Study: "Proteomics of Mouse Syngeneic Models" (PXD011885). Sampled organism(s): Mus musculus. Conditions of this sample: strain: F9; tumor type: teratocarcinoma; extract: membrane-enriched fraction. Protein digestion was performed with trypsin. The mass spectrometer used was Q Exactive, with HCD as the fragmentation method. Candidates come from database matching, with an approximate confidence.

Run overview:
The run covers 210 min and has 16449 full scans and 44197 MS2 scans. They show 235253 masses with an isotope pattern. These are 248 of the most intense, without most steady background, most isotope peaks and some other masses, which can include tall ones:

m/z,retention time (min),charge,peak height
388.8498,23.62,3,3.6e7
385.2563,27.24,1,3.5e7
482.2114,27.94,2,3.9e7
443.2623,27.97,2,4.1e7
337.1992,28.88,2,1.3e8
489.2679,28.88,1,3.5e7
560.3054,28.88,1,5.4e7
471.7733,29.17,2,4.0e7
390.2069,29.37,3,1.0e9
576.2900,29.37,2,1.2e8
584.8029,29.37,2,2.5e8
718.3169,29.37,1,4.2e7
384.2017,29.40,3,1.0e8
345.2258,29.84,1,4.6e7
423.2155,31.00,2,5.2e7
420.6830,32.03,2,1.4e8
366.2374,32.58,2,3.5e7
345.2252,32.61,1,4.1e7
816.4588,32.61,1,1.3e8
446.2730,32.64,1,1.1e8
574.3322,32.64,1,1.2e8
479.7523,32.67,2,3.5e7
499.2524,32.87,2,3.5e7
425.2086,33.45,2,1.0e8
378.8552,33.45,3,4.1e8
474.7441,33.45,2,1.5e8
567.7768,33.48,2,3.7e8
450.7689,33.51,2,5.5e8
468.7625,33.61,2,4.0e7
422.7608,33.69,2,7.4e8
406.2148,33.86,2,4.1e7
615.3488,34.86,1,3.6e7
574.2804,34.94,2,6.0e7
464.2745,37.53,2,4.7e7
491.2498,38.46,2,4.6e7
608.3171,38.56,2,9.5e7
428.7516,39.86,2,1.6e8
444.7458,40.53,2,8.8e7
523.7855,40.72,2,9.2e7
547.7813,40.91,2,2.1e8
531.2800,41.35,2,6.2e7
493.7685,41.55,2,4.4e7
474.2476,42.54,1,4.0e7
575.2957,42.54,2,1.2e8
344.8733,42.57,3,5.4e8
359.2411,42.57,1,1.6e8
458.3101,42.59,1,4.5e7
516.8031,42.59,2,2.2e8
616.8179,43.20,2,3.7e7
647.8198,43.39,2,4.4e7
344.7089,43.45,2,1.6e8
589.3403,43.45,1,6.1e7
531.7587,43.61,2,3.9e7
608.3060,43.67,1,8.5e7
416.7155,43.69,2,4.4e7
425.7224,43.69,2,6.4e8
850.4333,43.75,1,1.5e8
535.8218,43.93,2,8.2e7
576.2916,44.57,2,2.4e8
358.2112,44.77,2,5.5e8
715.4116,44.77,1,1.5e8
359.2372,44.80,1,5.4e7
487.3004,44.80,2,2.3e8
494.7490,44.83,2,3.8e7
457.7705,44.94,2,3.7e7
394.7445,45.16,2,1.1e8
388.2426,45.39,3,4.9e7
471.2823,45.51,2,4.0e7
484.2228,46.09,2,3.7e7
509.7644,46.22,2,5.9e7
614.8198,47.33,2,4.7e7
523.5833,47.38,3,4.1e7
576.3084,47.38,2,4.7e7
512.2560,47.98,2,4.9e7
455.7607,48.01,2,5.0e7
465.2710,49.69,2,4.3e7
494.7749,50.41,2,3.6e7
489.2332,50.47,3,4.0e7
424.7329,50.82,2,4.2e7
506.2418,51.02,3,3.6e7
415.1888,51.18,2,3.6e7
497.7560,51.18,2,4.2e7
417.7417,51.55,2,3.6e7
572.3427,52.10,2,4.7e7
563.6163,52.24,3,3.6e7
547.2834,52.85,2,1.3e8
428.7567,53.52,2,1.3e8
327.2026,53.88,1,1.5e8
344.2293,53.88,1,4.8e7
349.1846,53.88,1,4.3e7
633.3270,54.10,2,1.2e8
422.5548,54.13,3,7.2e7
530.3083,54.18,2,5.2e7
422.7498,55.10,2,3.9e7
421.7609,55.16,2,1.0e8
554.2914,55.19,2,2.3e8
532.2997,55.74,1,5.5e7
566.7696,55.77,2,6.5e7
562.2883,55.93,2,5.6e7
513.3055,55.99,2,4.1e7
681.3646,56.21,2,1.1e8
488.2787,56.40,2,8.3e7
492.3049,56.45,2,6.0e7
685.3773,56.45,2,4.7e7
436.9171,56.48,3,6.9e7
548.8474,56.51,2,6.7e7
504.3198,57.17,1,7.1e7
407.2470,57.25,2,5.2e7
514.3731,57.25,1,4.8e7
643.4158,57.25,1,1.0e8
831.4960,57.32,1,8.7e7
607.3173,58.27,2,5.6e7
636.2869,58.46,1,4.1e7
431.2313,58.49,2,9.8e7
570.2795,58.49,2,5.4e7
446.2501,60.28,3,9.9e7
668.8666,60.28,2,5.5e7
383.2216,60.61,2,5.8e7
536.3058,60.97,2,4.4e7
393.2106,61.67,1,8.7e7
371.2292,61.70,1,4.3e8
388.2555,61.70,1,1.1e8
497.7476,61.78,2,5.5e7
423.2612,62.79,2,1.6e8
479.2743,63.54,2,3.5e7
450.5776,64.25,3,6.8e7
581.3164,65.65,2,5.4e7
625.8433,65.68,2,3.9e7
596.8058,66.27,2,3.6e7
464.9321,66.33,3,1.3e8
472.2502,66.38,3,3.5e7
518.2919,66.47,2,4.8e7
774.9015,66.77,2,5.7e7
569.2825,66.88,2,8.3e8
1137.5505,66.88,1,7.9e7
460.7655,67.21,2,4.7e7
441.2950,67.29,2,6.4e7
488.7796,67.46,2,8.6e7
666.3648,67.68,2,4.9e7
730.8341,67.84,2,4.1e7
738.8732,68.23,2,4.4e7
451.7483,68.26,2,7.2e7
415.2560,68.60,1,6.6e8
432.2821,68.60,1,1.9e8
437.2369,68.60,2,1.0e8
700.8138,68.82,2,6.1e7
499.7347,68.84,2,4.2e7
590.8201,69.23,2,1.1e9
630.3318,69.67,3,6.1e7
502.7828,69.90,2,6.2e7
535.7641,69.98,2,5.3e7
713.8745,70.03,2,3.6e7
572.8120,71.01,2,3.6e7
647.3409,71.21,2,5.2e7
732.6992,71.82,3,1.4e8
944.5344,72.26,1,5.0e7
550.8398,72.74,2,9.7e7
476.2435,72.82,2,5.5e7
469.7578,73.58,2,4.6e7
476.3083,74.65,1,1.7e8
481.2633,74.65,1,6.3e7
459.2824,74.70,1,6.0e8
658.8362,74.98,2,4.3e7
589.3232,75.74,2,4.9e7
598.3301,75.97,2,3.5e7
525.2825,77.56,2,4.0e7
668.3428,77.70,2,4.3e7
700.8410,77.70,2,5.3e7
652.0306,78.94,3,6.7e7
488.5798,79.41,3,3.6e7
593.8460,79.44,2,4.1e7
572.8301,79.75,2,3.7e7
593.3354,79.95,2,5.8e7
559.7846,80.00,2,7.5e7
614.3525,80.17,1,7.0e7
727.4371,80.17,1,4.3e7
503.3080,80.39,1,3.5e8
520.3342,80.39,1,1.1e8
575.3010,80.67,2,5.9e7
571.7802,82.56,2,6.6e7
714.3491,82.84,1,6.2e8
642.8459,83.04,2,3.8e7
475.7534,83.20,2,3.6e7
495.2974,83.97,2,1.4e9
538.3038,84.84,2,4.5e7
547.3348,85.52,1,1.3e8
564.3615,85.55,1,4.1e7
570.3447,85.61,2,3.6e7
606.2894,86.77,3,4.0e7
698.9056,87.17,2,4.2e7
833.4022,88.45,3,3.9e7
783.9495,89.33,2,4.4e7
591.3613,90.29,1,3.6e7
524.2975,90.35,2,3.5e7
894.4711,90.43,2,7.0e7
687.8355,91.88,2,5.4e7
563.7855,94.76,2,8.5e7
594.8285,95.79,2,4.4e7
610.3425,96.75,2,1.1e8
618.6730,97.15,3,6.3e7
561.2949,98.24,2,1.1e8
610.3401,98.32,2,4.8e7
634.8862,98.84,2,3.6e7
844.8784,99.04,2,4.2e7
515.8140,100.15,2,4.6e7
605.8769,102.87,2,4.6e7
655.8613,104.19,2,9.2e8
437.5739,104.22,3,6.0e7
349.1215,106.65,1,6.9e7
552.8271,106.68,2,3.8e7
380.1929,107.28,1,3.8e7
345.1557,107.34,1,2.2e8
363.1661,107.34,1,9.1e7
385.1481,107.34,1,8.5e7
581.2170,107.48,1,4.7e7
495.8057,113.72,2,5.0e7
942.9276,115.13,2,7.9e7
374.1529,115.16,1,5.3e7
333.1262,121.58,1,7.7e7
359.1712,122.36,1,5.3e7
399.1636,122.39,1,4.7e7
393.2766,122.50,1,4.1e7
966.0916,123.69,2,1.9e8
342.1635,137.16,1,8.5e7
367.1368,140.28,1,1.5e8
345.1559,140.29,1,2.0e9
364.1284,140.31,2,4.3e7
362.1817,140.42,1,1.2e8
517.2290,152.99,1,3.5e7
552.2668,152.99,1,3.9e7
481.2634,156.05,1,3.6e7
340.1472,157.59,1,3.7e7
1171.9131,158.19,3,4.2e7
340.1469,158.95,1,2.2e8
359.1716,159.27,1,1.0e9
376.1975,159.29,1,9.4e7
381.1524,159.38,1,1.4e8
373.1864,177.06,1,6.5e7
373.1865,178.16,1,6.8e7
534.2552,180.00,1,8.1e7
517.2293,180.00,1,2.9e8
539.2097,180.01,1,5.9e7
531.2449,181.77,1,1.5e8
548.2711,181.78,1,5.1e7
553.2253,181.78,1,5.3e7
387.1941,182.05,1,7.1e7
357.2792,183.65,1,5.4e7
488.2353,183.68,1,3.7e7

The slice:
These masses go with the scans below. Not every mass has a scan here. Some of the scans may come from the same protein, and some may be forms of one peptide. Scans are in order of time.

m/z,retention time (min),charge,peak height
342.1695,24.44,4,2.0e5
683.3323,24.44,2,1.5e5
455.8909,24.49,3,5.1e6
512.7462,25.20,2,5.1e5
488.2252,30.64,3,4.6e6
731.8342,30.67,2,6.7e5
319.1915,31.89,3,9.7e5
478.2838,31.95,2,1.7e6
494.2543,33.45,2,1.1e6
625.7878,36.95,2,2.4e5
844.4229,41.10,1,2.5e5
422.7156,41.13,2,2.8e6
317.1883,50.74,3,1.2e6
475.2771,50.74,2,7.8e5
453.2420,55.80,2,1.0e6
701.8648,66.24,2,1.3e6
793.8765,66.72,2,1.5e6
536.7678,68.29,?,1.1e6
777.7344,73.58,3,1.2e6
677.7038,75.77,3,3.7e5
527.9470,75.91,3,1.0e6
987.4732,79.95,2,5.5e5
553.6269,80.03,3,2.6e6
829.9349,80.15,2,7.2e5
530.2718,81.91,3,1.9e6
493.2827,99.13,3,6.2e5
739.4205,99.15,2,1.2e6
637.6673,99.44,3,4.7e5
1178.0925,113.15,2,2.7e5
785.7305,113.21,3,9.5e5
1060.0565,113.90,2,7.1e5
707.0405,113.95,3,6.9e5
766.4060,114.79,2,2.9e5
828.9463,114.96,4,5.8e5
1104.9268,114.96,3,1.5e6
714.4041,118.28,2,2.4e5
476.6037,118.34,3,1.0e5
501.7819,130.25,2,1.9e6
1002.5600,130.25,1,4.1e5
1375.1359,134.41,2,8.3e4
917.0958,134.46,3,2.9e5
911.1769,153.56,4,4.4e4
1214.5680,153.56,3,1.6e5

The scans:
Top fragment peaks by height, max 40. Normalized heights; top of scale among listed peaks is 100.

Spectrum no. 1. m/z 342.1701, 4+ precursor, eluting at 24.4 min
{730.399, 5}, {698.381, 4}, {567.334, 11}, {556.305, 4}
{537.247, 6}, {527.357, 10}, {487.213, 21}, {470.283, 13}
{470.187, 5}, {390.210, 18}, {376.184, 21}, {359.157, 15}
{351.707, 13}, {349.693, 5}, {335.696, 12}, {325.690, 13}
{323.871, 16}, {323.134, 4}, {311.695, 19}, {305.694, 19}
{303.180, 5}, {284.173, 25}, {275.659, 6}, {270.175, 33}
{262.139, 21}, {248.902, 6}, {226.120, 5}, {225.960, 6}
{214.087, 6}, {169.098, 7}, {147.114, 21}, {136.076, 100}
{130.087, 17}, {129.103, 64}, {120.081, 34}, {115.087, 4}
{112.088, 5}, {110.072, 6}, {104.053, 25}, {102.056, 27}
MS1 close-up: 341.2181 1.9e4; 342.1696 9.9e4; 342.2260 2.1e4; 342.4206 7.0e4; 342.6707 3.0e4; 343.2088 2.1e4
Top hit: RKNPAMYENDK, near certain, 98%
Protein: Cytochrome b-c1 complex subunit 8 (Uqcrq, Q9CQ69)
Fragment annotation: immonium Y = 136.076, y1-H2O = 129.103, immonium E = 102.056, b5^2+ = 284.173, immonium M = 104.053, y1 = 147.114, y2 = 262.139, y4-H2O = 487.213, y3 = 376.184, y1-NH3 = 130.087, y3-NH3 = 359.157, b5 = 567.334, int(PA) = 169.098, b5-NH3^2+ = 275.659, b6^2+ = 349.693, immonium R-NH3 = 112.088, b6 = 698.381

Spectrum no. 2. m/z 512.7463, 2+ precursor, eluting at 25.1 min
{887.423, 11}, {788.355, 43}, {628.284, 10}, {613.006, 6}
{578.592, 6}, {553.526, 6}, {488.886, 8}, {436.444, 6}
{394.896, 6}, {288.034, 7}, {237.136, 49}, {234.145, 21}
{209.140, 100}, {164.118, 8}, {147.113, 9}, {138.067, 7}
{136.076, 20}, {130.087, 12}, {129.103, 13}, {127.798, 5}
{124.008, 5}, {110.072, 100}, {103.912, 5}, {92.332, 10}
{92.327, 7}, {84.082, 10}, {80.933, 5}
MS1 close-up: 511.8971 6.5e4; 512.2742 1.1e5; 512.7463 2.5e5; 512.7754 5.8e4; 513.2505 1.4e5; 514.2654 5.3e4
Top hit: HVYGNGYSK, near certain, 99%
Protein: Nectin-1 (Nectin1, Q9JKF6)
Fragment annotation: immonium H = 110.072, a2 = 209.140, b2 = 237.136, y7 = 788.355, y2 = 234.145, immonium Y = 136.076, y1-H2O = 129.103, y1-NH3 = 130.087, y8 = 887.423, b6 = 628.284, immonium K-NH3 = 84.082, y1 = 147.113

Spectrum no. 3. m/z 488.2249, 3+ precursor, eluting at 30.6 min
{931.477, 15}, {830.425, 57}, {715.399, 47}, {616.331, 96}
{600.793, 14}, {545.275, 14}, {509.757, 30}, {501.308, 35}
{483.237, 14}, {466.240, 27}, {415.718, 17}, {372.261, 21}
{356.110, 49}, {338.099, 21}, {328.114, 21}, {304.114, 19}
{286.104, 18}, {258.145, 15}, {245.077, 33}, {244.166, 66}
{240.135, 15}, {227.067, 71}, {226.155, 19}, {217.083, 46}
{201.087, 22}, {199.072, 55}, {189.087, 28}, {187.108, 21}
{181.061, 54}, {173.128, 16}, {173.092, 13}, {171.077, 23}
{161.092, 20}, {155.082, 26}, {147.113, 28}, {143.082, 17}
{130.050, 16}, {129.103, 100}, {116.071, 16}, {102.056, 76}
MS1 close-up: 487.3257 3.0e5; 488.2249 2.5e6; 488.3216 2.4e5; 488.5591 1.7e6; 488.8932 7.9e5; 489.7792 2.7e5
Top hit: EDEASTDVDEKPK, near certain, 99%
Protein: Monocarboxylate transporter 1 (Slc16a1, P53986)
Fragment annotation: y1-H2O = 129.103, y5 = 616.331, a1 = 102.056, b2-H2O = 227.067, y2 = 244.166, y7 = 830.425, b3-H2O = 356.110, y6 = 715.399, a2 = 217.083, y4 = 501.308, b2 = 245.077, y9^2+ = 509.757, y1 = 147.113, int(ST) = 189.087, y8^2+ = 466.240, int(ST-H2O) = 171.077, int(EA) = 201.087, y3 = 372.261, int(ST-CO) = 161.092, y2-H2O = 226.155, int(STD) = 304.114, int(STD-H2O) = 286.104, y7^2+ = 415.718, y8 = 931.477, int(EK) = 258.145, int(EK-H2O) = 240.135, y10^2+ = 545.275, y11-H2O^2+ = 600.793, int(EA-CO) = 173.092

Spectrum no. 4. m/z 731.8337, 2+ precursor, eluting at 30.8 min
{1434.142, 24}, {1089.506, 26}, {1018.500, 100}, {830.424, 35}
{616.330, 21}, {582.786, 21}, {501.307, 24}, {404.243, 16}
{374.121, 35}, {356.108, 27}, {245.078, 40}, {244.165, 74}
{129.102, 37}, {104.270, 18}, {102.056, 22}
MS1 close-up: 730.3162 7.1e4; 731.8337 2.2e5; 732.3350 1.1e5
Same neutral mass as scan 3, in a different charge state and at about the same time. Shared peaks include that scan's b2, y2, y4, y5 and y7.
Top hit: EDEASTDVDEKPK, near certain, 99%
Protein: Monocarboxylate transporter 1 (Slc16a1, P53986)
Fragment annotation: y9 = 1018.500, y2 = 244.165, b2 = 245.078, y1-H2O = 129.102, b3 = 374.121, y7 = 830.424, b3-H2O = 356.108, y4 = 501.307, a1 = 102.056, y5 = 616.330

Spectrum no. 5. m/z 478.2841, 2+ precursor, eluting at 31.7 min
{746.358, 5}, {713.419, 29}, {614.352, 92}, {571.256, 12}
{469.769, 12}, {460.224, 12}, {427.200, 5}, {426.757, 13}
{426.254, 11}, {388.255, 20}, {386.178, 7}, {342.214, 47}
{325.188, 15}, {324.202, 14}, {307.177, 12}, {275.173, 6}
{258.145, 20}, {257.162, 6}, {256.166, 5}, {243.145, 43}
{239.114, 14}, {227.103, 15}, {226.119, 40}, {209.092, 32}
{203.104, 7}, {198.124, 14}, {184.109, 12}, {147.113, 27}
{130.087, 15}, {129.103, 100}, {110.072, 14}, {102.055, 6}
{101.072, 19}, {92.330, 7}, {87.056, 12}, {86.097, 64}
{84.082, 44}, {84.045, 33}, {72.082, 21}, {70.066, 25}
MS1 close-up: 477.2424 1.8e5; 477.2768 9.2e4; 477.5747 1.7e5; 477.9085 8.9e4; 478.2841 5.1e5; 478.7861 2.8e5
Top hit: NKVPELQK, near certain, 99%
Protein: Cytochrome c oxidase subunit 7A2-like, mitochondrial (Cox7a2l, Q99KD6)
Fragment annotation: y1-H2O = 129.103, y5 = 614.352, immonium L/I = 86.097, b3 = 342.214, immonium K-NH3 = 84.082, b2 = 243.145, b2-NH3 = 226.119, immonium E-H2O = 84.045, int(PE-H2O) = 209.092, y6 = 713.419, y1 = 147.113, immonium P = 70.066, immonium V = 72.082, y3 = 388.255, y2-NH3 = 258.145, immonium Q = 101.072, y1-NH3 = 130.087, int(PE) = 227.103, b3-NH3 = 325.188, b3-H2O = 324.202, a1 = 87.056, precursor-NH3^2+ = 469.769, immonium E = 102.055, y2 = 275.173, y2-H2O = 257.162

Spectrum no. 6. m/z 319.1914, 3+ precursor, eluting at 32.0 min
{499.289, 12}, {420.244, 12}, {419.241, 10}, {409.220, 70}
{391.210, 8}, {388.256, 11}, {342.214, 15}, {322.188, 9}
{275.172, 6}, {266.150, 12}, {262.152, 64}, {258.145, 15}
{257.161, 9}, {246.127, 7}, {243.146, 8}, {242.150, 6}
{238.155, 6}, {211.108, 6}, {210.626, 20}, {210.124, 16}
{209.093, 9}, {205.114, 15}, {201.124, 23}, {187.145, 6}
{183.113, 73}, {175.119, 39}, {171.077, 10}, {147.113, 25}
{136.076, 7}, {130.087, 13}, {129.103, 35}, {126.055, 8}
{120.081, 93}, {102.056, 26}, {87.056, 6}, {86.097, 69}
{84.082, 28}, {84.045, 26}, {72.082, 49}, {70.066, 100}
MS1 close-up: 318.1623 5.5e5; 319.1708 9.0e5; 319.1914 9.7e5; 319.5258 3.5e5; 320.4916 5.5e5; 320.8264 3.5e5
The same neutral mass as scan 5, at another charge and at about the same time. Recurring here: that scan's b2, b3, y1, y2 and y3.
Top hit: NKVPELQK, near certain, 99%
Protein: Cytochrome c oxidase subunit 7A2-like, mitochondrial (Cox7a2l, Q99KD6)
Fragment annotation: immonium P = 70.066, immonium L/I = 86.097, immonium V = 72.082, y1-H2O = 129.103, immonium K-NH3 = 84.082, immonium E-H2O = 84.045, immonium E = 102.056, y1 = 147.113, y2-NH3 = 258.145, b3 = 342.214, y1-NH3 = 130.087, y4-H2O = 499.289, y3 = 388.256, y2-H2O = 257.161, b2 = 243.146, a1 = 87.056, y2 = 275.172

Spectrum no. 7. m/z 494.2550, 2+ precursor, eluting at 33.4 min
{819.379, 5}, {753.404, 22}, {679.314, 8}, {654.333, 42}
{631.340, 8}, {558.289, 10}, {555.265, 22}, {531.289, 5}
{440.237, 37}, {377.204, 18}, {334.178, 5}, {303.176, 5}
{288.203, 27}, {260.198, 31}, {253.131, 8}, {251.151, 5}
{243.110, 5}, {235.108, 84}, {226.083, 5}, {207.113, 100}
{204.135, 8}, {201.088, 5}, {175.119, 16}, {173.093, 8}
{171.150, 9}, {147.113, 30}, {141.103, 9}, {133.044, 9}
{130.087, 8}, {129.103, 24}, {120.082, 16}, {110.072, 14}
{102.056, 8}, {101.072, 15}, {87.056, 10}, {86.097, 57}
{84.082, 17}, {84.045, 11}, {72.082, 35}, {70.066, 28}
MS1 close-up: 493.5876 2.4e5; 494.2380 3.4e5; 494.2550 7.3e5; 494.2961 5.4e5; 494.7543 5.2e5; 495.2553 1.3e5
Top hit: SFVVDHQR, near certain, 99%
Protein: Serine palmitoyltransferase 1 (Sptlc1, O35704)
Fragment annotation: a2 = 207.113, b2 = 235.108, y5 = 654.333, y3 = 440.237, immonium V = 72.082, y6 = 753.404, y4 = 555.265, y6^2+ = 377.204, y1 = 175.119, immonium F = 120.082, immonium Q = 101.072, immonium H = 110.072, immonium Q-NH3 = 84.045, y2 = 303.176, b3 = 334.178

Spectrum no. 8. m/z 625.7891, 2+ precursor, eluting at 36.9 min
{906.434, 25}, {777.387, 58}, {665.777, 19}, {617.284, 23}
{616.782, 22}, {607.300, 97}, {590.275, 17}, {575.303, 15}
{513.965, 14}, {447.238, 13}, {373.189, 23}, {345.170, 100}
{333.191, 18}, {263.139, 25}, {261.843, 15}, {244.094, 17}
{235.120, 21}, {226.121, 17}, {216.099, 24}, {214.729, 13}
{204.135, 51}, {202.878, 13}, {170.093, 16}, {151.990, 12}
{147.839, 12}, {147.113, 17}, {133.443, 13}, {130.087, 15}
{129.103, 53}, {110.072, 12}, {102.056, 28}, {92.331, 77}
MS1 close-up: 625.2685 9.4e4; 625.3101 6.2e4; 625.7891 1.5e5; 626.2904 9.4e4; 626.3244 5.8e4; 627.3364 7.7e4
Top hit: QSEETTQNWK, near certain, 99%
Protein: Shugoshin 1 (Sgo1, Q9CXH7)
Fragment annotation: y6 = 777.387, y1-H2O = 129.103, immonium E = 102.056, y7 = 906.434, b2 = 216.099, precursor-NH3^2+ = 617.284, precursor-H2O^2+ = 616.782, y2 = 333.191, y1 = 147.113, y4 = 575.303, y1-NH3 = 130.087, y3 = 447.238

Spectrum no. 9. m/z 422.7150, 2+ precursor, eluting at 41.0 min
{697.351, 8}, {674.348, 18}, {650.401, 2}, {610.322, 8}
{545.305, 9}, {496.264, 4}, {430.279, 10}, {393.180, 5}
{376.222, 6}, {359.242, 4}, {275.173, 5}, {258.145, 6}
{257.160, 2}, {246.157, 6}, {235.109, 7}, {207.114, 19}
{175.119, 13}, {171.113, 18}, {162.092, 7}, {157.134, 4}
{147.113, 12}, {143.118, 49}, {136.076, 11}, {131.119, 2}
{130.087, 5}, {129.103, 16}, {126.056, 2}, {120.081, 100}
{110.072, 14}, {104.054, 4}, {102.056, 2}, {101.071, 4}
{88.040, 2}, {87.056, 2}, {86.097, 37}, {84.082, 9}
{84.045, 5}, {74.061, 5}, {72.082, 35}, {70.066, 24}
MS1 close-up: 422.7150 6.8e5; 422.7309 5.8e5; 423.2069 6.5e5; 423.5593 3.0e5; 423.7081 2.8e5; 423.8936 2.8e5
Top hit: FSSFTQK, near certain, 99%
Protein: Cytochrome c oxidase subunit 7A2-like, mitochondrial (Cox7a2l, Q99KD6)
Fragment annotation: immonium F = 120.081, a2 = 207.114, y1-H2O = 129.103, y1 = 147.113, immonium K-NH3 = 84.082, y5 = 610.322, y6 = 697.351, b2 = 235.109, y2-NH3 = 258.145, y3 = 376.222, immonium T = 74.061, y1-NH3 = 130.087, y2 = 275.173, immonium Q-NH3 = 84.045, immonium Q = 101.071, y2-H2O = 257.160

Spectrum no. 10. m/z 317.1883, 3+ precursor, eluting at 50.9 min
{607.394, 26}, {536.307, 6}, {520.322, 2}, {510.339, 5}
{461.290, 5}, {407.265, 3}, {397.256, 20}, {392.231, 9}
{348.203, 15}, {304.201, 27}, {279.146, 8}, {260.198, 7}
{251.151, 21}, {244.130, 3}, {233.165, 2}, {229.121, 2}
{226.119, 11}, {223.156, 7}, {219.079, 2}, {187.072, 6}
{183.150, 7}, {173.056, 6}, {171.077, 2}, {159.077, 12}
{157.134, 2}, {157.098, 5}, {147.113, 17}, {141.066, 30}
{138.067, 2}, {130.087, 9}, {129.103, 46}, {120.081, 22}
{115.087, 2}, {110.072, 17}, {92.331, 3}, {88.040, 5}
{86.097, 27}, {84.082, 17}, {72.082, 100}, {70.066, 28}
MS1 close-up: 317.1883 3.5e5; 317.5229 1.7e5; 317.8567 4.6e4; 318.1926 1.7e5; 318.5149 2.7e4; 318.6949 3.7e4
Top hit: ADGVPIHLK, near certain, 99%
Protein: Cytochrome c oxidase subunit 7A2-like, mitochondrial (Cox7a2l, Q99KD6)
Fragment annotation: immonium V = 72.082, y1-H2O = 129.103, immonium P = 70.066, immonium L/I = 86.097, y5^2+ = 304.201, y5 = 607.394, int(IH) = 251.151, y3 = 397.256, immonium K-NH3 = 84.082, immonium H = 110.072, y1 = 147.113, int(PIH) = 348.203, a2 = 159.077, y1-NH3 = 130.087, y2 = 260.198, int(IH-CO) = 223.156, int(DG) = 173.056, b2 = 187.072, immonium D = 88.040, int(GV) = 157.098, y4 = 510.339, int(PIHL) = 461.290

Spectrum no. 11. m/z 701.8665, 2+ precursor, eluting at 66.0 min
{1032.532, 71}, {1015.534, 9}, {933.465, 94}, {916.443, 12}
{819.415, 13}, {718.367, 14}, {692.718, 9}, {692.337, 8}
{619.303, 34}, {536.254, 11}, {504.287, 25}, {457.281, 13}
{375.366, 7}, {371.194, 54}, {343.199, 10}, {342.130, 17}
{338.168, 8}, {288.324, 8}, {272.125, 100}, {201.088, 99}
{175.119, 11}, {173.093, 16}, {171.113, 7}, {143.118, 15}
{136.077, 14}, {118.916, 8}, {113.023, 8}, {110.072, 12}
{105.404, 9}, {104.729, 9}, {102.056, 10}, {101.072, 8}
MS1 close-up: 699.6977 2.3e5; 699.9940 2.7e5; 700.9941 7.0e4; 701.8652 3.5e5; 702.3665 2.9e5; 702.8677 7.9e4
Top hit: AEAVVNTVDISER, near certain, 99%
Protein: pre-rRNA 2'-O-ribose RNA methyltransferase FTSJ3 (Ftsj3, Q9DBE9)
Fragment annotation: b3 = 272.125, b2 = 201.088, y8 = 933.465, y9 = 1032.532, b4 = 371.194, y5 = 619.303, a2 = 173.093, int(AV-CO) = 143.118, y6 = 718.367, y7 = 819.415, y8-NH3 = 916.443, y1 = 175.119, a4 = 343.199, immonium E = 102.056, int(AV) = 171.113

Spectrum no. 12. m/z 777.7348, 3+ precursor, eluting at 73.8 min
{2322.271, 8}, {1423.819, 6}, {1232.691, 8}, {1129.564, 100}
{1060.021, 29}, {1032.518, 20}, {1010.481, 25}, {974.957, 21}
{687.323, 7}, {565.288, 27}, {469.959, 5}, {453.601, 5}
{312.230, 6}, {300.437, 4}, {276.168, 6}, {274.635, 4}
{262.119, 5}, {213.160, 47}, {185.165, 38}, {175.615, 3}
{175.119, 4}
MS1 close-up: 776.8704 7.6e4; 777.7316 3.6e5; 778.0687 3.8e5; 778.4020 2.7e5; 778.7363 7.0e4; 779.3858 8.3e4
Top hit: VLVATC[Carbamidomethyl]TSANGKPPSAVSWETR, very likely, 90%
Protein: Nectin-1 (Nectin1, Q9JKF6)
Fragment annotation: y10 = 1129.564, b2 = 213.160, a2 = 185.165, y20^2+ = 1060.021, y10^2+ = 565.288, y19^2+ = 1010.481, y18^2+ = 974.957, y9 = 1032.518, y2 = 276.168, b3 = 312.230, y1 = 175.119

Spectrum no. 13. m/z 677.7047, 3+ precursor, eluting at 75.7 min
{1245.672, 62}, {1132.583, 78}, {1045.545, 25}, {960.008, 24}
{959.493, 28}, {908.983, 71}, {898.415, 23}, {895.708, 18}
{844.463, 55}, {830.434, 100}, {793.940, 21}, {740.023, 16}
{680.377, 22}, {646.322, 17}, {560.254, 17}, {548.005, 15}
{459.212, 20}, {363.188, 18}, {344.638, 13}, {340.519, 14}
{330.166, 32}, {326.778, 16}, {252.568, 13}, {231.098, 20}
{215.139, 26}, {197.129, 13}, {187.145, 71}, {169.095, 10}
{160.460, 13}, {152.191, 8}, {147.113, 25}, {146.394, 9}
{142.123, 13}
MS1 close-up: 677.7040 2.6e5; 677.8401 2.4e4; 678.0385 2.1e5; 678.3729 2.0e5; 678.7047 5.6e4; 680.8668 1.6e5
Top hit: ITETEVILSSKPEQIESK, near certain, 99%
Protein: Shugoshin 1 (Sgo1, Q9CXH7)
Fragment annotation: y7 = 830.434, y10 = 1132.583, a2 = 187.145, y16^2+ = 908.983, y11 = 1245.672, y15^2+ = 844.463, int(TEV) = 330.166, y17^2+ = 959.493, b2 = 215.139, y1 = 147.113, y9 = 1045.545, y14^2+ = 793.940, int(TE) = 231.098, int(ETEV) = 459.212, y3 = 363.188, b2-H2O = 197.129

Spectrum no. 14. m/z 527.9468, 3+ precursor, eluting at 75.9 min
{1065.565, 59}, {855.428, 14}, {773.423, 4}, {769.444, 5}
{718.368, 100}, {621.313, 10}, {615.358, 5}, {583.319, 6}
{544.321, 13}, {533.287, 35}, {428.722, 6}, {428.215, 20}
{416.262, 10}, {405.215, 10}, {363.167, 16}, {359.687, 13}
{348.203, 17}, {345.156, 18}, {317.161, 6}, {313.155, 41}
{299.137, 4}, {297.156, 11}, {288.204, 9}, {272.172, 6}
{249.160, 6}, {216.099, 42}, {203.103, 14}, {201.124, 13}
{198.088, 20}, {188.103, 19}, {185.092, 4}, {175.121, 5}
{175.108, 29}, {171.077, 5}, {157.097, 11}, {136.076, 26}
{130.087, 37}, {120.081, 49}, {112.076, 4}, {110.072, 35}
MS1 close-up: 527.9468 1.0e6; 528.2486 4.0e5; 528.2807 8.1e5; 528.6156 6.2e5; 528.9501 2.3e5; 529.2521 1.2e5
Top hit: TTNTVPLHPYWPR, near certain, 99%
Protein: 3-beta-hydroxysteroid-Delta(8),Delta(7)-isomerase (Ebp, P70245)
Fragment annotation: y5 = 718.368, y8 = 1065.565, int(TN) = 216.099, immonium H = 110.072, y8^2+ = 533.287, a2 = 175.108, immonium Y = 136.076, int(TN-H2O) = 198.088, y6^2+ = 428.215, int(TN-CO) = 188.103, int(PLH) = 348.203, y6 = 855.428, b2 = 203.103, y5^2+ = 359.687, int(TV) = 201.124, y4 = 621.313, y2 = 272.172, y1 = 175.121, b2-H2O = 185.092, b3-H2O = 299.137

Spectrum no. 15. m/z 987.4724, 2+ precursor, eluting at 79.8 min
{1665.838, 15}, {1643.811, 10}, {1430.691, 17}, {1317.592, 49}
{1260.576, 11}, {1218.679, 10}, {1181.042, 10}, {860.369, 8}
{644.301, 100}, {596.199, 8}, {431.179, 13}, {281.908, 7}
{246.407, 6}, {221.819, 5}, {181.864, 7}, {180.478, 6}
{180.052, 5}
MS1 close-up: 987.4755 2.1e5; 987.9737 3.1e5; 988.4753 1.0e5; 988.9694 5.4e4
Top hit: ETEAILGTEAVTDPGGEER, very likely, 90%
Protein: pre-rRNA 2'-O-ribose RNA methyltransferase FTSJ3 (Ftsj3, Q9DBE9)
Fragment annotation: y6 = 644.301, y13 = 1317.592, y14 = 1430.691, b4 = 431.179, y12 = 1260.576, y8 = 860.369

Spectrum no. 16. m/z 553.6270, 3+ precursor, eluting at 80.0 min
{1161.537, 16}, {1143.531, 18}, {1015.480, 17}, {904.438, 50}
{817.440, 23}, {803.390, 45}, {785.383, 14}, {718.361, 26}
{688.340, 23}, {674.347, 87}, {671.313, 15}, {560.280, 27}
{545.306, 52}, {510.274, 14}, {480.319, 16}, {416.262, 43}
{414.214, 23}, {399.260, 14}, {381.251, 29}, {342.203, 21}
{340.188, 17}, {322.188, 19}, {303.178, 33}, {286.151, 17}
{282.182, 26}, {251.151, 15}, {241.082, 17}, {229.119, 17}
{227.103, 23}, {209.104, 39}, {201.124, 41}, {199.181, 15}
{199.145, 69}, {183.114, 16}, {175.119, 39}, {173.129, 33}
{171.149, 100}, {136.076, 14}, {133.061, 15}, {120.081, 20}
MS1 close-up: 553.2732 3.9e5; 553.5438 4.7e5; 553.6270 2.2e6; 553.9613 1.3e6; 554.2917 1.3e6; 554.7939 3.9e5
Top hit: VVVTVEQTEEELQR, near certain, 99%
Protein: Serine palmitoyltransferase 1 (Sptlc1, O35704)
Fragment annotation: a2 = 171.149, y5 = 674.347, b2 = 199.145, y4 = 545.306, y7 = 904.438, y6 = 803.390, y3 = 416.262, int(VT) = 201.124, y1 = 175.119, int(VT-CO) = 173.129, y2 = 303.178, b4-H2O = 381.251, y9-H2O = 1143.531, y2-NH3 = 286.151, int(VE) = 229.119, b5-H2O = 480.319, y9 = 1161.537, int(VT-H2O) = 183.114, y6-H2O = 785.383, b4 = 399.260

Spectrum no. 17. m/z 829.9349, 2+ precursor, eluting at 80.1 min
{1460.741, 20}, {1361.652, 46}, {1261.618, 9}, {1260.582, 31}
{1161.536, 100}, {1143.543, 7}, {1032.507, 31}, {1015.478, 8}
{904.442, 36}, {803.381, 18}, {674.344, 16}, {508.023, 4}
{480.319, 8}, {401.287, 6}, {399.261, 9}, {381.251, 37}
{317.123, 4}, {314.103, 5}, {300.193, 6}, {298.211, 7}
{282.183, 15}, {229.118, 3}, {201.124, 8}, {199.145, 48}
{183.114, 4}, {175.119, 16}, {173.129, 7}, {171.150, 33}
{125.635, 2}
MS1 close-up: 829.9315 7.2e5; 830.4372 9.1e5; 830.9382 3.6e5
Same neutral mass as scan 16, in a different charge state and at about the same time. Recurring here: scan 16's b2, b4, y1, y5, y6, y7 and y9.
Top hit: VVVTVEQTEEELQR, near certain, 99%
Protein: Serine palmitoyltransferase 1 (Sptlc1, O35704)
Fragment annotation: y9 = 1161.536, b2 = 199.145, y11 = 1361.652, b4-H2O = 381.251, y7 = 904.442, a2 = 171.150, y10 = 1260.582, y8 = 1032.507, y12 = 1460.741, y6 = 803.381, y1 = 175.119, y5 = 674.344, int(VVT-H2O) = 282.183, b4 = 399.261, b5-H2O = 480.319, int(VT) = 201.124, y8-NH3 = 1015.478, int(VT-CO) = 173.129, y9-H2O = 1143.543, b3 = 298.211, int(VVT) = 300.193, int(VT-H2O) = 183.114, int(VE) = 229.118

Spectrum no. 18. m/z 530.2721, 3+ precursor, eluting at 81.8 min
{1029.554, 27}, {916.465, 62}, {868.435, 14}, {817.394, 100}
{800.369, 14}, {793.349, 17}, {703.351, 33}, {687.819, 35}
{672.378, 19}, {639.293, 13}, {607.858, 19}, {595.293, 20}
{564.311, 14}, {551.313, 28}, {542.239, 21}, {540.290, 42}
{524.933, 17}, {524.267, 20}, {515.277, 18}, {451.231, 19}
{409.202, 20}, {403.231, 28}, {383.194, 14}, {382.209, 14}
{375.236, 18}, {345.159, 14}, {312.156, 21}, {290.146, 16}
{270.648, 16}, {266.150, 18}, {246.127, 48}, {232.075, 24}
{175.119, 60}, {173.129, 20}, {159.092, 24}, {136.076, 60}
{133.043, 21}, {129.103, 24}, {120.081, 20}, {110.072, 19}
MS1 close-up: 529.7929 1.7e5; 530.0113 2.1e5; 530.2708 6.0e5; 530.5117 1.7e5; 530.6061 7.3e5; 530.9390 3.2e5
Top hit: QSLAC[Carbamidomethyl]IVNYHLDR, near certain, 99%
Protein: Nectin-1 (Nectin1, Q9JKF6)
Fragment annotation: y6 = 817.394, y7 = 916.465, y1 = 175.119, immonium Y = 136.076, y4 = 540.290, y5 = 703.351, y3 = 403.231, y8 = 1029.554, int(AC[Carbamidomethyl]) = 232.075, immonium C(cam) = 133.043, b3-NH3 = 312.156, b5-H2O = 542.239, precursor-H2O^3+ = 524.267, y9^2+ = 595.293, y6^2+ = 409.202, immonium H = 110.072, y8^2+ = 515.277, y4^2+ = 270.648, y2 = 290.146, b4-H2O = 382.209, int(LAC[Carbamidomethyl]) = 345.159, b4-NH3 = 383.194, b8-H2O = 868.435, y6-NH3 = 800.369

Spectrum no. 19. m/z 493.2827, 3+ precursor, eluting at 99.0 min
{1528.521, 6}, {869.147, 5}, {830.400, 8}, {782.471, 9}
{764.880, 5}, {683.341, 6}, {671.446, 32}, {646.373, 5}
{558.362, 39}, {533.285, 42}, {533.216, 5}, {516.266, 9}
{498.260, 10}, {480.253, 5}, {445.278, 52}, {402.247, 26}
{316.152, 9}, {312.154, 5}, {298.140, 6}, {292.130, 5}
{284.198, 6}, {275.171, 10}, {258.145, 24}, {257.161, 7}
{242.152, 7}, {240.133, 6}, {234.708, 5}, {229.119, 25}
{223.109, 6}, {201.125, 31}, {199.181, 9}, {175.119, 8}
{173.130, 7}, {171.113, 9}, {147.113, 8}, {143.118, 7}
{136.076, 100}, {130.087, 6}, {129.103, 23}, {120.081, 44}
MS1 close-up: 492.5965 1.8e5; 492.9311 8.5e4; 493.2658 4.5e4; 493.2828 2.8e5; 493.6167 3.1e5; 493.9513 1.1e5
Top hit: VESLSYQLLGLQK, near certain, 99%
Protein: Lamin-B2 (Lmnb2, P21619)
Fragment annotation: immonium Y = 136.076, y4 = 445.278, y5 = 558.362, y6 = 671.446, a2 = 201.125, b2 = 229.119, y2-NH3 = 258.145, y1-H2O = 129.103, y2 = 275.171, b5-H2O = 498.260, b5 = 516.266, y7-NH3 = 782.471, int(LG) = 171.113, b3 = 316.152, y1 = 147.113, y2-H2O = 257.161, int(QL) = 242.152, int(LG-CO) = 143.118, b3-H2O = 298.140, int(LLG) = 284.198, y1-NH3 = 130.087, int(YQ) = 292.130

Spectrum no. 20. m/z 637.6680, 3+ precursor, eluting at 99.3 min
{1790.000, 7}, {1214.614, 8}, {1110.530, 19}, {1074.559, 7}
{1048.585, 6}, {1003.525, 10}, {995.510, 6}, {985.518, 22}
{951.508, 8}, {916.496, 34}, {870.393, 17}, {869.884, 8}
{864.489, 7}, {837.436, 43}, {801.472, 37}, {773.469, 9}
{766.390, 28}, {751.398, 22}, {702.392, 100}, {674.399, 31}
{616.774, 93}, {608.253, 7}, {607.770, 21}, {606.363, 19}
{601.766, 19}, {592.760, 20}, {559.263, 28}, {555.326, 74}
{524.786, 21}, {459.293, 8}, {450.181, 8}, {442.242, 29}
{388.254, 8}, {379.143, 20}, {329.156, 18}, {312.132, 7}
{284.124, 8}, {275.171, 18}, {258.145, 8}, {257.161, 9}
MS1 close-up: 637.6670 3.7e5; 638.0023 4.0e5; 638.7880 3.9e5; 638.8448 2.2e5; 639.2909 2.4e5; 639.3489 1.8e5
Top hit: RGDIIFVDSAAC[Carbamidomethyl]FAIQK, near certain, 99%
Protein: Serine palmitoyltransferase 1 (Sptlc1, O35704)
Fragment annotation: b6 = 702.392, b5 = 555.326, y7 = 837.436, b7 = 801.472, b8 = 916.496, a6 = 674.399, b4 = 442.242, y6 = 766.390, b9-H2O = 985.518, int(AC[Carbamidomethyl]F) = 379.143, y5 = 606.363, y10 = 1110.530, b3 = 329.156, y2 = 275.171, b9 = 1003.525, y2-H2O = 257.161, a7 = 773.469, y2-NH3 = 258.145, y3 = 388.254, y4 = 459.293, int(AAC[Carbamidomethyl]F) = 450.181, b10 = 1074.559, b3-NH3 = 312.132, y9 = 995.510

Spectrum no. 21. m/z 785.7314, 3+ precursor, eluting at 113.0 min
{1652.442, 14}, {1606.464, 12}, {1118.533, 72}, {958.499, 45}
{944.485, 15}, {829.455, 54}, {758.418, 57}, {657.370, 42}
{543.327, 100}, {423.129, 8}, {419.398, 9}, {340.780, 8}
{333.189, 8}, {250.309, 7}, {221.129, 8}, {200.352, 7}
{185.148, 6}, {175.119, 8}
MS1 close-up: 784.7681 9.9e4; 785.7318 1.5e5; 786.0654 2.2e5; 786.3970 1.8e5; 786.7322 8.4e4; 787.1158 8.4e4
Top hit: GPITYSLAGTYIC[Carbamidomethyl]EATNPIGTR, very likely, 90%
Protein: Nectin-1 (Nectin1, Q9JKF6)
Fragment annotation: y5 = 543.327, y10 = 1118.533, y7 = 758.418, y8 = 829.455, y9 = 958.499, y6 = 657.370, y3 = 333.189, y1 = 175.119

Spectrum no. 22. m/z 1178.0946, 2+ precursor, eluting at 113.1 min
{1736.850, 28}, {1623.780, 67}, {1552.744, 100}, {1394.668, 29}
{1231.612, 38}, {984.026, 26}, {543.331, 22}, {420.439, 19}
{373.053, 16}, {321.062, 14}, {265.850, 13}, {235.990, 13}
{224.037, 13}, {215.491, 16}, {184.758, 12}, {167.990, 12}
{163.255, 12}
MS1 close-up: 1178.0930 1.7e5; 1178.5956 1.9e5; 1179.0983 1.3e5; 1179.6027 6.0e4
Top hit: GPITYSLAGTYIC[Carbamidomethyl]EATNPIGTR, very likely, 90%
Protein: Nectin-1 (Nectin1, Q9JKF6)
Fragment annotation: y14 = 1552.744, y15 = 1623.780, y11 = 1231.612, y12 = 1394.668, y16 = 1736.850, y5 = 543.331

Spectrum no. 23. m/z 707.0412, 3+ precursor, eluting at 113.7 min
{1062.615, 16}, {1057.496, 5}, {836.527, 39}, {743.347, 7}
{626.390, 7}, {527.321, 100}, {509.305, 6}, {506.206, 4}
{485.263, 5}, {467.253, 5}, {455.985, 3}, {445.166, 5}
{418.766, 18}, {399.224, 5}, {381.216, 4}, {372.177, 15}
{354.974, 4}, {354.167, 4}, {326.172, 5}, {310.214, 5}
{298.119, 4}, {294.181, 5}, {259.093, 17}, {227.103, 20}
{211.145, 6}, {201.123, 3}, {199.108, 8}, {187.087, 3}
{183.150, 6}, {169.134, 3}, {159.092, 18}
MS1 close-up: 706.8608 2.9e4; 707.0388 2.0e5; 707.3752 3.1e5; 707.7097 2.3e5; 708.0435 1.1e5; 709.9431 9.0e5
Top hit: EELIEEWQPEPLVPPVSK, very likely, 90%
Protein: Serine palmitoyltransferase 1 (Sptlc1, O35704)
Fragment annotation: y5 = 527.321, y8 = 836.527, int(PE) = 227.103, y8^2+ = 418.766, immonium W = 159.092, b2 = 259.093, y10 = 1062.615, b3 = 372.177, int(PE-CO) = 199.108, b6 = 743.347, y6 = 626.390, int(PL) = 211.145, int(PL-CO) = 183.150, y5-H2O = 509.305, int(VPP) = 294.181, b4-H2O = 467.253, b8 = 1057.496, b4 = 485.263, int(PLV) = 310.214, b3-H2O = 354.167, int(PPVS) = 381.216

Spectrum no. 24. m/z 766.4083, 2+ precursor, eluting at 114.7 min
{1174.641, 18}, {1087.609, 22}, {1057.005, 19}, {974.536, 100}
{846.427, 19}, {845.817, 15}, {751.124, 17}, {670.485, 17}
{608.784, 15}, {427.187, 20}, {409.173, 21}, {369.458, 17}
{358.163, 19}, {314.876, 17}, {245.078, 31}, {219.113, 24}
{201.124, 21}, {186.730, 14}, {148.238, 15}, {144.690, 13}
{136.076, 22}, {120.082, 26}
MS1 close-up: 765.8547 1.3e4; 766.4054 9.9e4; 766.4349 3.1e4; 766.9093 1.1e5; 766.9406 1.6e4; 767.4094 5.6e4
Top hit: EDLSLGLETQWLK, toss-up, 45%; alternatively EDISLGLETQWLK, toss-up, 45%
Leucine and isoleucine cannot be told apart here.
Protein: Intercellular adhesion molecule 1 (Icam1, P13597)
Fragment annotation under the best match: y8 = 974.536, b2 = 245.078, y9 = 1087.609, int(LS) = 201.124, b4-H2O = 427.187, b3 = 358.163, y10 = 1174.641

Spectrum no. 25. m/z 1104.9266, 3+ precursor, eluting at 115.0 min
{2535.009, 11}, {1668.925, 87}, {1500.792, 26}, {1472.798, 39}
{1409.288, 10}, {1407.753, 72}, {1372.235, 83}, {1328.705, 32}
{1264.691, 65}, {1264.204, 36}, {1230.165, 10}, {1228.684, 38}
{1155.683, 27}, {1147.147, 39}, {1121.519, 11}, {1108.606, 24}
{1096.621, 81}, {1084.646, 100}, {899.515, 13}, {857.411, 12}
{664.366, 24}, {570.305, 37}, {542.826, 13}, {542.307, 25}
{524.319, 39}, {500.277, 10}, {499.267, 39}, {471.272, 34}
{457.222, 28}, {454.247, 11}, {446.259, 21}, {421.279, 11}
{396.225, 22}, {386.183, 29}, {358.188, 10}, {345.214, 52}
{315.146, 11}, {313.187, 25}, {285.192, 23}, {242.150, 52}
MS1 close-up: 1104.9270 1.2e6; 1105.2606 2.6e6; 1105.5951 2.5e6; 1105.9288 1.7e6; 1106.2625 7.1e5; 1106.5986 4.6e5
Top hit: LAGAWASEAYTPQGLKPVSTEAPPIIFATPTK, near certain, 99%
Protein: Cytochrome c oxidase subunit 7A2-like, mitochondrial (Cox7a2l, Q99KD6)
Fragment annotation: y10 = 1084.646, y16 = 1668.925, y26^2+ = 1372.235, y21^2+ = 1096.621, y27^2+ = 1407.753, b3 = 242.150, y3 = 345.214, int(PQGLK) = 524.319, b5 = 499.267, y22^2+ = 1147.147, y14 = 1472.798, y23^2+ = 1228.684, b6 = 570.305, y24^2+ = 1264.204, a5 = 471.272, y25^2+ = 1328.705, int(AGAW) = 386.183, y11 = 1155.683, y28^2+ = 1500.792, b4 = 313.187, a6 = 542.307, y6 = 664.366, a4 = 285.192, int(PQGL) = 396.225, y4 = 446.259, y10^2+ = 542.826, b9 = 857.411, int(GAW) = 315.146, int(PPII) = 421.279, b11 = 1121.519, y5-NH3 = 500.277

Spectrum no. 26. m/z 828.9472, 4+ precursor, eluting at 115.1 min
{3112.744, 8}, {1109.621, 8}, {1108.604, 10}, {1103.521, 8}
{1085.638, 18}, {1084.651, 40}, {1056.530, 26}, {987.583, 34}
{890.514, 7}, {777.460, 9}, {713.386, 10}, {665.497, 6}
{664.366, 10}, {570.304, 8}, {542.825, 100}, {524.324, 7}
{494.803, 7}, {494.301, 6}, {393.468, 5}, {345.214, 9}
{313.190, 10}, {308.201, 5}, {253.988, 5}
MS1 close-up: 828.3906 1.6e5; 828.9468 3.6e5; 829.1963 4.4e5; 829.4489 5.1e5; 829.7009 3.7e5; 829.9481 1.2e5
The same neutral mass as scan 25, in a different charge state and at about the same time. Shared peaks include that scan's b4, b6, y3, y6, y10 and y10^2+.
Top hit: LAGAWASEAYTPQGLKPVSTEAPPIIFATPTK, toss-up, 60%
Protein: Cytochrome c oxidase subunit 7A2-like, mitochondrial (Cox7a2l, Q99KD6), if the peptide is right
Fragment annotation: y10^2+ = 542.825, y10 = 1084.651, y9 = 987.583, y6 = 664.366, b4 = 313.190, y3 = 345.214, y7 = 777.460, b6 = 570.304, b11-H2O = 1103.521, int(PQGLK) = 524.324, y17-NH3^2+ = 890.514, y9^2+ isotope = 494.803, y9^2+ = 494.301

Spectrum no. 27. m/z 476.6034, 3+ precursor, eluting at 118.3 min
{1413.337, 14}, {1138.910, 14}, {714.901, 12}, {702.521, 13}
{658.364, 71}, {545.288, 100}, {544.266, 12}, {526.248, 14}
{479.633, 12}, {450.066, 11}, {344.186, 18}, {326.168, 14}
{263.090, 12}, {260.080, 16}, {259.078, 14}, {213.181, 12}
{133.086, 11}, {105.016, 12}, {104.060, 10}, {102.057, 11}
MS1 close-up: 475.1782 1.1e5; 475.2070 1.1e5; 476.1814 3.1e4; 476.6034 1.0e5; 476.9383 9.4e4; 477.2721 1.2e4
Top hit: AEITELILWRPS, very likely, 90%
Protein: Transmembrane protein with metallophosphoesterase domain (Tmppe, D3Z286)
Fragment annotation: y4 = 545.288, y5 = 658.364, b5-H2O = 526.248, b5 = 544.266

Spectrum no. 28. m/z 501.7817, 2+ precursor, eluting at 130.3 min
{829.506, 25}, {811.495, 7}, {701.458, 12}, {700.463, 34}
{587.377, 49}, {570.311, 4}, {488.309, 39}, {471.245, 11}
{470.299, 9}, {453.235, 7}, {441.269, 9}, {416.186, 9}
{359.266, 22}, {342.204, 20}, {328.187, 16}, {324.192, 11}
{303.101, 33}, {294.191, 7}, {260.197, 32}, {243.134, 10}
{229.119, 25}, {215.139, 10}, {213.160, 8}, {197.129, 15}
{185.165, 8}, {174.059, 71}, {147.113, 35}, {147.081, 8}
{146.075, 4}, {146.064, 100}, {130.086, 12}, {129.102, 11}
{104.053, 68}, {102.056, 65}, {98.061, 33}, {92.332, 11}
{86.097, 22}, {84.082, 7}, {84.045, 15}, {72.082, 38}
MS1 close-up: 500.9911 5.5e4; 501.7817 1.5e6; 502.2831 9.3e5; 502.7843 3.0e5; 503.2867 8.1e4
Top hit: [Acetyl]-MELVEVLK, near certain, 99%
Protein: NADH dehydrogenase [ubiquinone] 1 alpha subcomplex subunit 12 (Ndufa12, Q7TMF3)
Fragment annotation: a1 = 146.064, b1 = 174.059, immonium M = 104.053, immonium E = 102.056, y5 = 587.377, y4 = 488.309, immonium V = 72.082, y1 = 147.113, y6 = 700.463, b2 = 303.101, y2 = 260.197, y7 = 829.506, int(VE) = 229.119, y3 = 359.266, immonium L/I = 86.097, int(ELV) = 342.204, int(VEV) = 328.187, immonium E-H2O = 84.045, y1-NH3 = 130.086, y1-H2O = 129.102, int(ELVE) = 471.245, int(ELV-H2O) = 324.192, int(EL) = 243.134, int(EL-CO) = 215.139, b3 = 416.186, int(LVEV) = 441.269, y4-H2O = 470.299, int(LV-CO) = 185.165, int(LV) = 213.160, immonium K-NH3 = 84.082, y5^2+ = 294.191, y7-H2O = 811.495

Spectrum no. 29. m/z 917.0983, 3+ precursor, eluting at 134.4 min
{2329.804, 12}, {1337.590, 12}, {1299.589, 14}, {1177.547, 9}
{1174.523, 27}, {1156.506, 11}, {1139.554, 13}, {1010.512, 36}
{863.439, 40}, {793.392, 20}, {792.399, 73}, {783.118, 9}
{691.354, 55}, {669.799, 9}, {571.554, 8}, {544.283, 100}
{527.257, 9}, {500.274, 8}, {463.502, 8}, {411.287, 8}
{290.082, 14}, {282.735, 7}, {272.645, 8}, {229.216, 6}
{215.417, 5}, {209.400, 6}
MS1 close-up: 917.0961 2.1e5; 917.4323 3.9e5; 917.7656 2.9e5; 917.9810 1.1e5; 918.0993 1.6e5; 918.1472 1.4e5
Top hit: LSGLELEDEGMYIC[Carbamidomethyl]EFATFPTGNR, very likely, 90%
Protein: Nectin-1 (Nectin1, Q9JKF6)
Fragment annotation: y5 = 544.283, y7 = 792.399, y6 = 691.354, y8 = 863.439, y9 = 1010.512, b11 = 1174.523, y11 = 1299.589, int(C[Carbamidomethyl]E) = 290.082, y10 = 1139.554, b12 = 1337.590, b11-H2O = 1156.506, y5-NH3 = 527.257, y5^2+ = 272.645, b5 = 500.274

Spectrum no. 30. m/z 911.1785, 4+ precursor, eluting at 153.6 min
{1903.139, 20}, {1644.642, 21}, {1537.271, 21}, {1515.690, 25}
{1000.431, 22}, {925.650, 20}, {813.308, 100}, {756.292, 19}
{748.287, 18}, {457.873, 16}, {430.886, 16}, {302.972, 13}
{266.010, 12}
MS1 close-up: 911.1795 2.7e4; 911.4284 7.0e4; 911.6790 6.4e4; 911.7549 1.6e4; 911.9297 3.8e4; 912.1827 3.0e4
Top hit: GVTEHYGISIDDIDLISANMENALASVGGFC[Carbamidomethyl]C[Carbamidomethyl]GR, toss-up, 60%
Protein: Serine palmitoyltransferase 1 (Sptlc1, O35704), if the peptide is right
Fragment annotation: y7 = 813.308, b14 = 1515.690, y6 = 756.292

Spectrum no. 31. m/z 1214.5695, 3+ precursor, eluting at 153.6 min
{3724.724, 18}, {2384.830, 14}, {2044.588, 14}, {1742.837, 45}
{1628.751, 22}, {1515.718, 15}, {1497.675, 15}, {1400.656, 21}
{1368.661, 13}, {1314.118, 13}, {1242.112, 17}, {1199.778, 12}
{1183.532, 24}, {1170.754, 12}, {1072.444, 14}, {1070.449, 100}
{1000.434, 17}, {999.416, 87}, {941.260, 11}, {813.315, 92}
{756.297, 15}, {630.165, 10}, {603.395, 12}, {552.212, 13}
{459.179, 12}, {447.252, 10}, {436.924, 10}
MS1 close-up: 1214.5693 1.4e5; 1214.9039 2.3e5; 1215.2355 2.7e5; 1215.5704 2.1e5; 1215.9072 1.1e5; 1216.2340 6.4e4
Top hit: GVTEHYGISIDDIDLISANMENALASVGGFC[Carbamidomethyl]C[Carbamidomethyl]GR, very likely, 90%
Protein: Serine palmitoyltransferase 1 (Sptlc1, O35704)
Fragment annotation: y10 = 1070.449, y7 = 813.315, y9 = 999.416, y11 = 1183.532, b15 = 1628.751, b13 = 1400.656, y14 = 1497.675, b14 = 1515.718, y6 = 756.297, y4 = 552.212

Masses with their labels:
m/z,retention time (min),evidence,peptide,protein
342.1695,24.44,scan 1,RKNPAMYENDK,Uqcrq
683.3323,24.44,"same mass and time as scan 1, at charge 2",RKNPAMYENDK,Uqcrq
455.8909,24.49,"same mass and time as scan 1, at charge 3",RKNPAMYENDK,Uqcrq
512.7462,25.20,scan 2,HVYGNGYSK,Nectin1
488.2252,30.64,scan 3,EDEASTDVDEKPK,Slc16a1
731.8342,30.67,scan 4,EDEASTDVDEKPK,Slc16a1
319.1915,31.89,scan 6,NKVPELQK,Cox7a2l
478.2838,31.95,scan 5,NKVPELQK,Cox7a2l
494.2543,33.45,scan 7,SFVVDHQR,Sptlc1
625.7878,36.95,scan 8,QSEETTQNWK,Sgo1
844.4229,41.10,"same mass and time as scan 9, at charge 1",FSSFTQK,Cox7a2l
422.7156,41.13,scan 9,FSSFTQK,Cox7a2l
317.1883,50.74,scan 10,ADGVPIHLK,Cox7a2l
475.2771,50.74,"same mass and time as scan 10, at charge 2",ADGVPIHLK,Cox7a2l
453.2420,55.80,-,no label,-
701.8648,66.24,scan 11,AEAVVNTVDISER,Ftsj3
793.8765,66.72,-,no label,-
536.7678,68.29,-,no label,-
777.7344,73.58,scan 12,VLVATC[Carbamidomethyl]TSANGKPPSAVSWETR,Nectin1
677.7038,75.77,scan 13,ITETEVILSSKPEQIESK,Sgo1
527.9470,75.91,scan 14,TTNTVPLHPYWPR,Ebp
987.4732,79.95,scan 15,ETEAILGTEAVTDPGGEER,Ftsj3
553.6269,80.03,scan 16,VVVTVEQTEEELQR,Sptlc1
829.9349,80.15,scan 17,VVVTVEQTEEELQR,Sptlc1
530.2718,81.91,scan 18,QSLAC[Carbamidomethyl]IVNYHLDR,Nectin1
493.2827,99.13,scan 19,VESLSYQLLGLQK,Lmnb2
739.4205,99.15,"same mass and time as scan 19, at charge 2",VESLSYQLLGLQK,Lmnb2
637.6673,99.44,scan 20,RGDIIFVDSAAC[Carbamidomethyl]FAIQK,Sptlc1
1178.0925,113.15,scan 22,GPITYSLAGTYIC[Carbamidomethyl]EATNPIGTR,Nectin1
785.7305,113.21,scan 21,GPITYSLAGTYIC[Carbamidomethyl]EATNPIGTR,Nectin1
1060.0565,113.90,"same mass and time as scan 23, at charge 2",EELIEEWQPEPLVPPVSK,Sptlc1
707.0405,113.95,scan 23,EELIEEWQPEPLVPPVSK,Sptlc1
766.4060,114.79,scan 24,EDLSLGLETQWLK (I or L uncertain),Icam1
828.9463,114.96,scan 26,LAGAWASEAYTPQGLKPVSTEAPPIIFATPTK (uncertain),"Cox7a2l, if the peptide is right"
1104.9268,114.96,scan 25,LAGAWASEAYTPQGLKPVSTEAPPIIFATPTK,Cox7a2l
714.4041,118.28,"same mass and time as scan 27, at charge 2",AEITELILWRPS,Tmppe
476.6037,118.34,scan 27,AEITELILWRPS,Tmppe
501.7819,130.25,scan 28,[Acetyl]-MELVEVLK,Ndufa12
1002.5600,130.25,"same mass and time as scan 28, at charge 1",[Acetyl]-MELVEVLK,Ndufa12
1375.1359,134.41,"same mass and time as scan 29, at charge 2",LSGLELEDEGMYIC[Carbamidomethyl]EFATFPTGNR,Nectin1
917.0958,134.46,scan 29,LSGLELEDEGMYIC[Carbamidomethyl]EFATFPTGNR,Nectin1
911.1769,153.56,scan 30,GVTEHYGISIDDIDLISANMENALASVGGFC[Carbamidomethyl]C[Carbamidomethyl]GR (uncertain),"Sptlc1, if the peptide is right"
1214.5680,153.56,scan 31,GVTEHYGISIDDIDLISANMENALASVGGFC[Carbamidomethyl]C[Carbamidomethyl]GR,Sptlc1

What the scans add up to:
- Scans 2, 12, 18, 21, 22 and 29: 5 peptides of Nectin-1 (Nectin1, Q9JKF6). These scans cover residues 111-134, 167-188, 222-234, 304-325 and 393-401 of its 515 residues.
- Scans 5, 6, 9, 10 and 25: 4 peptides of Cytochrome c oxidase subunit 7A2-like, mitochondrial (Cox7a2l, Q99KD6). These scans cover residues 5-43, 57-64 and 69-77 of its 113 residues. Scan 26 may belong here too.
- Scans 7, 16, 17, 20, 23 and 31: 5 peptides of Serine palmitoyltransferase 1 (Sptlc1, O35704). These scans cover residues 58-75, 181-197, 288-329 and 446-459 of its 473 residues. Scan 30 may belong here too.
- Scans 8 and 13: 2 peptides of Shugoshin 1 (Sgo1, Q9CXH7). These scans cover residues 107-116 and 256-273 of its 517 residues.
- Scans 11 and 15: 2 peptides of pre-rRNA 2'-O-ribose RNA methyltransferase FTSJ3 (Ftsj3, Q9DBE9). These scans cover residues 586-604 and 755-767 of its 838 residues.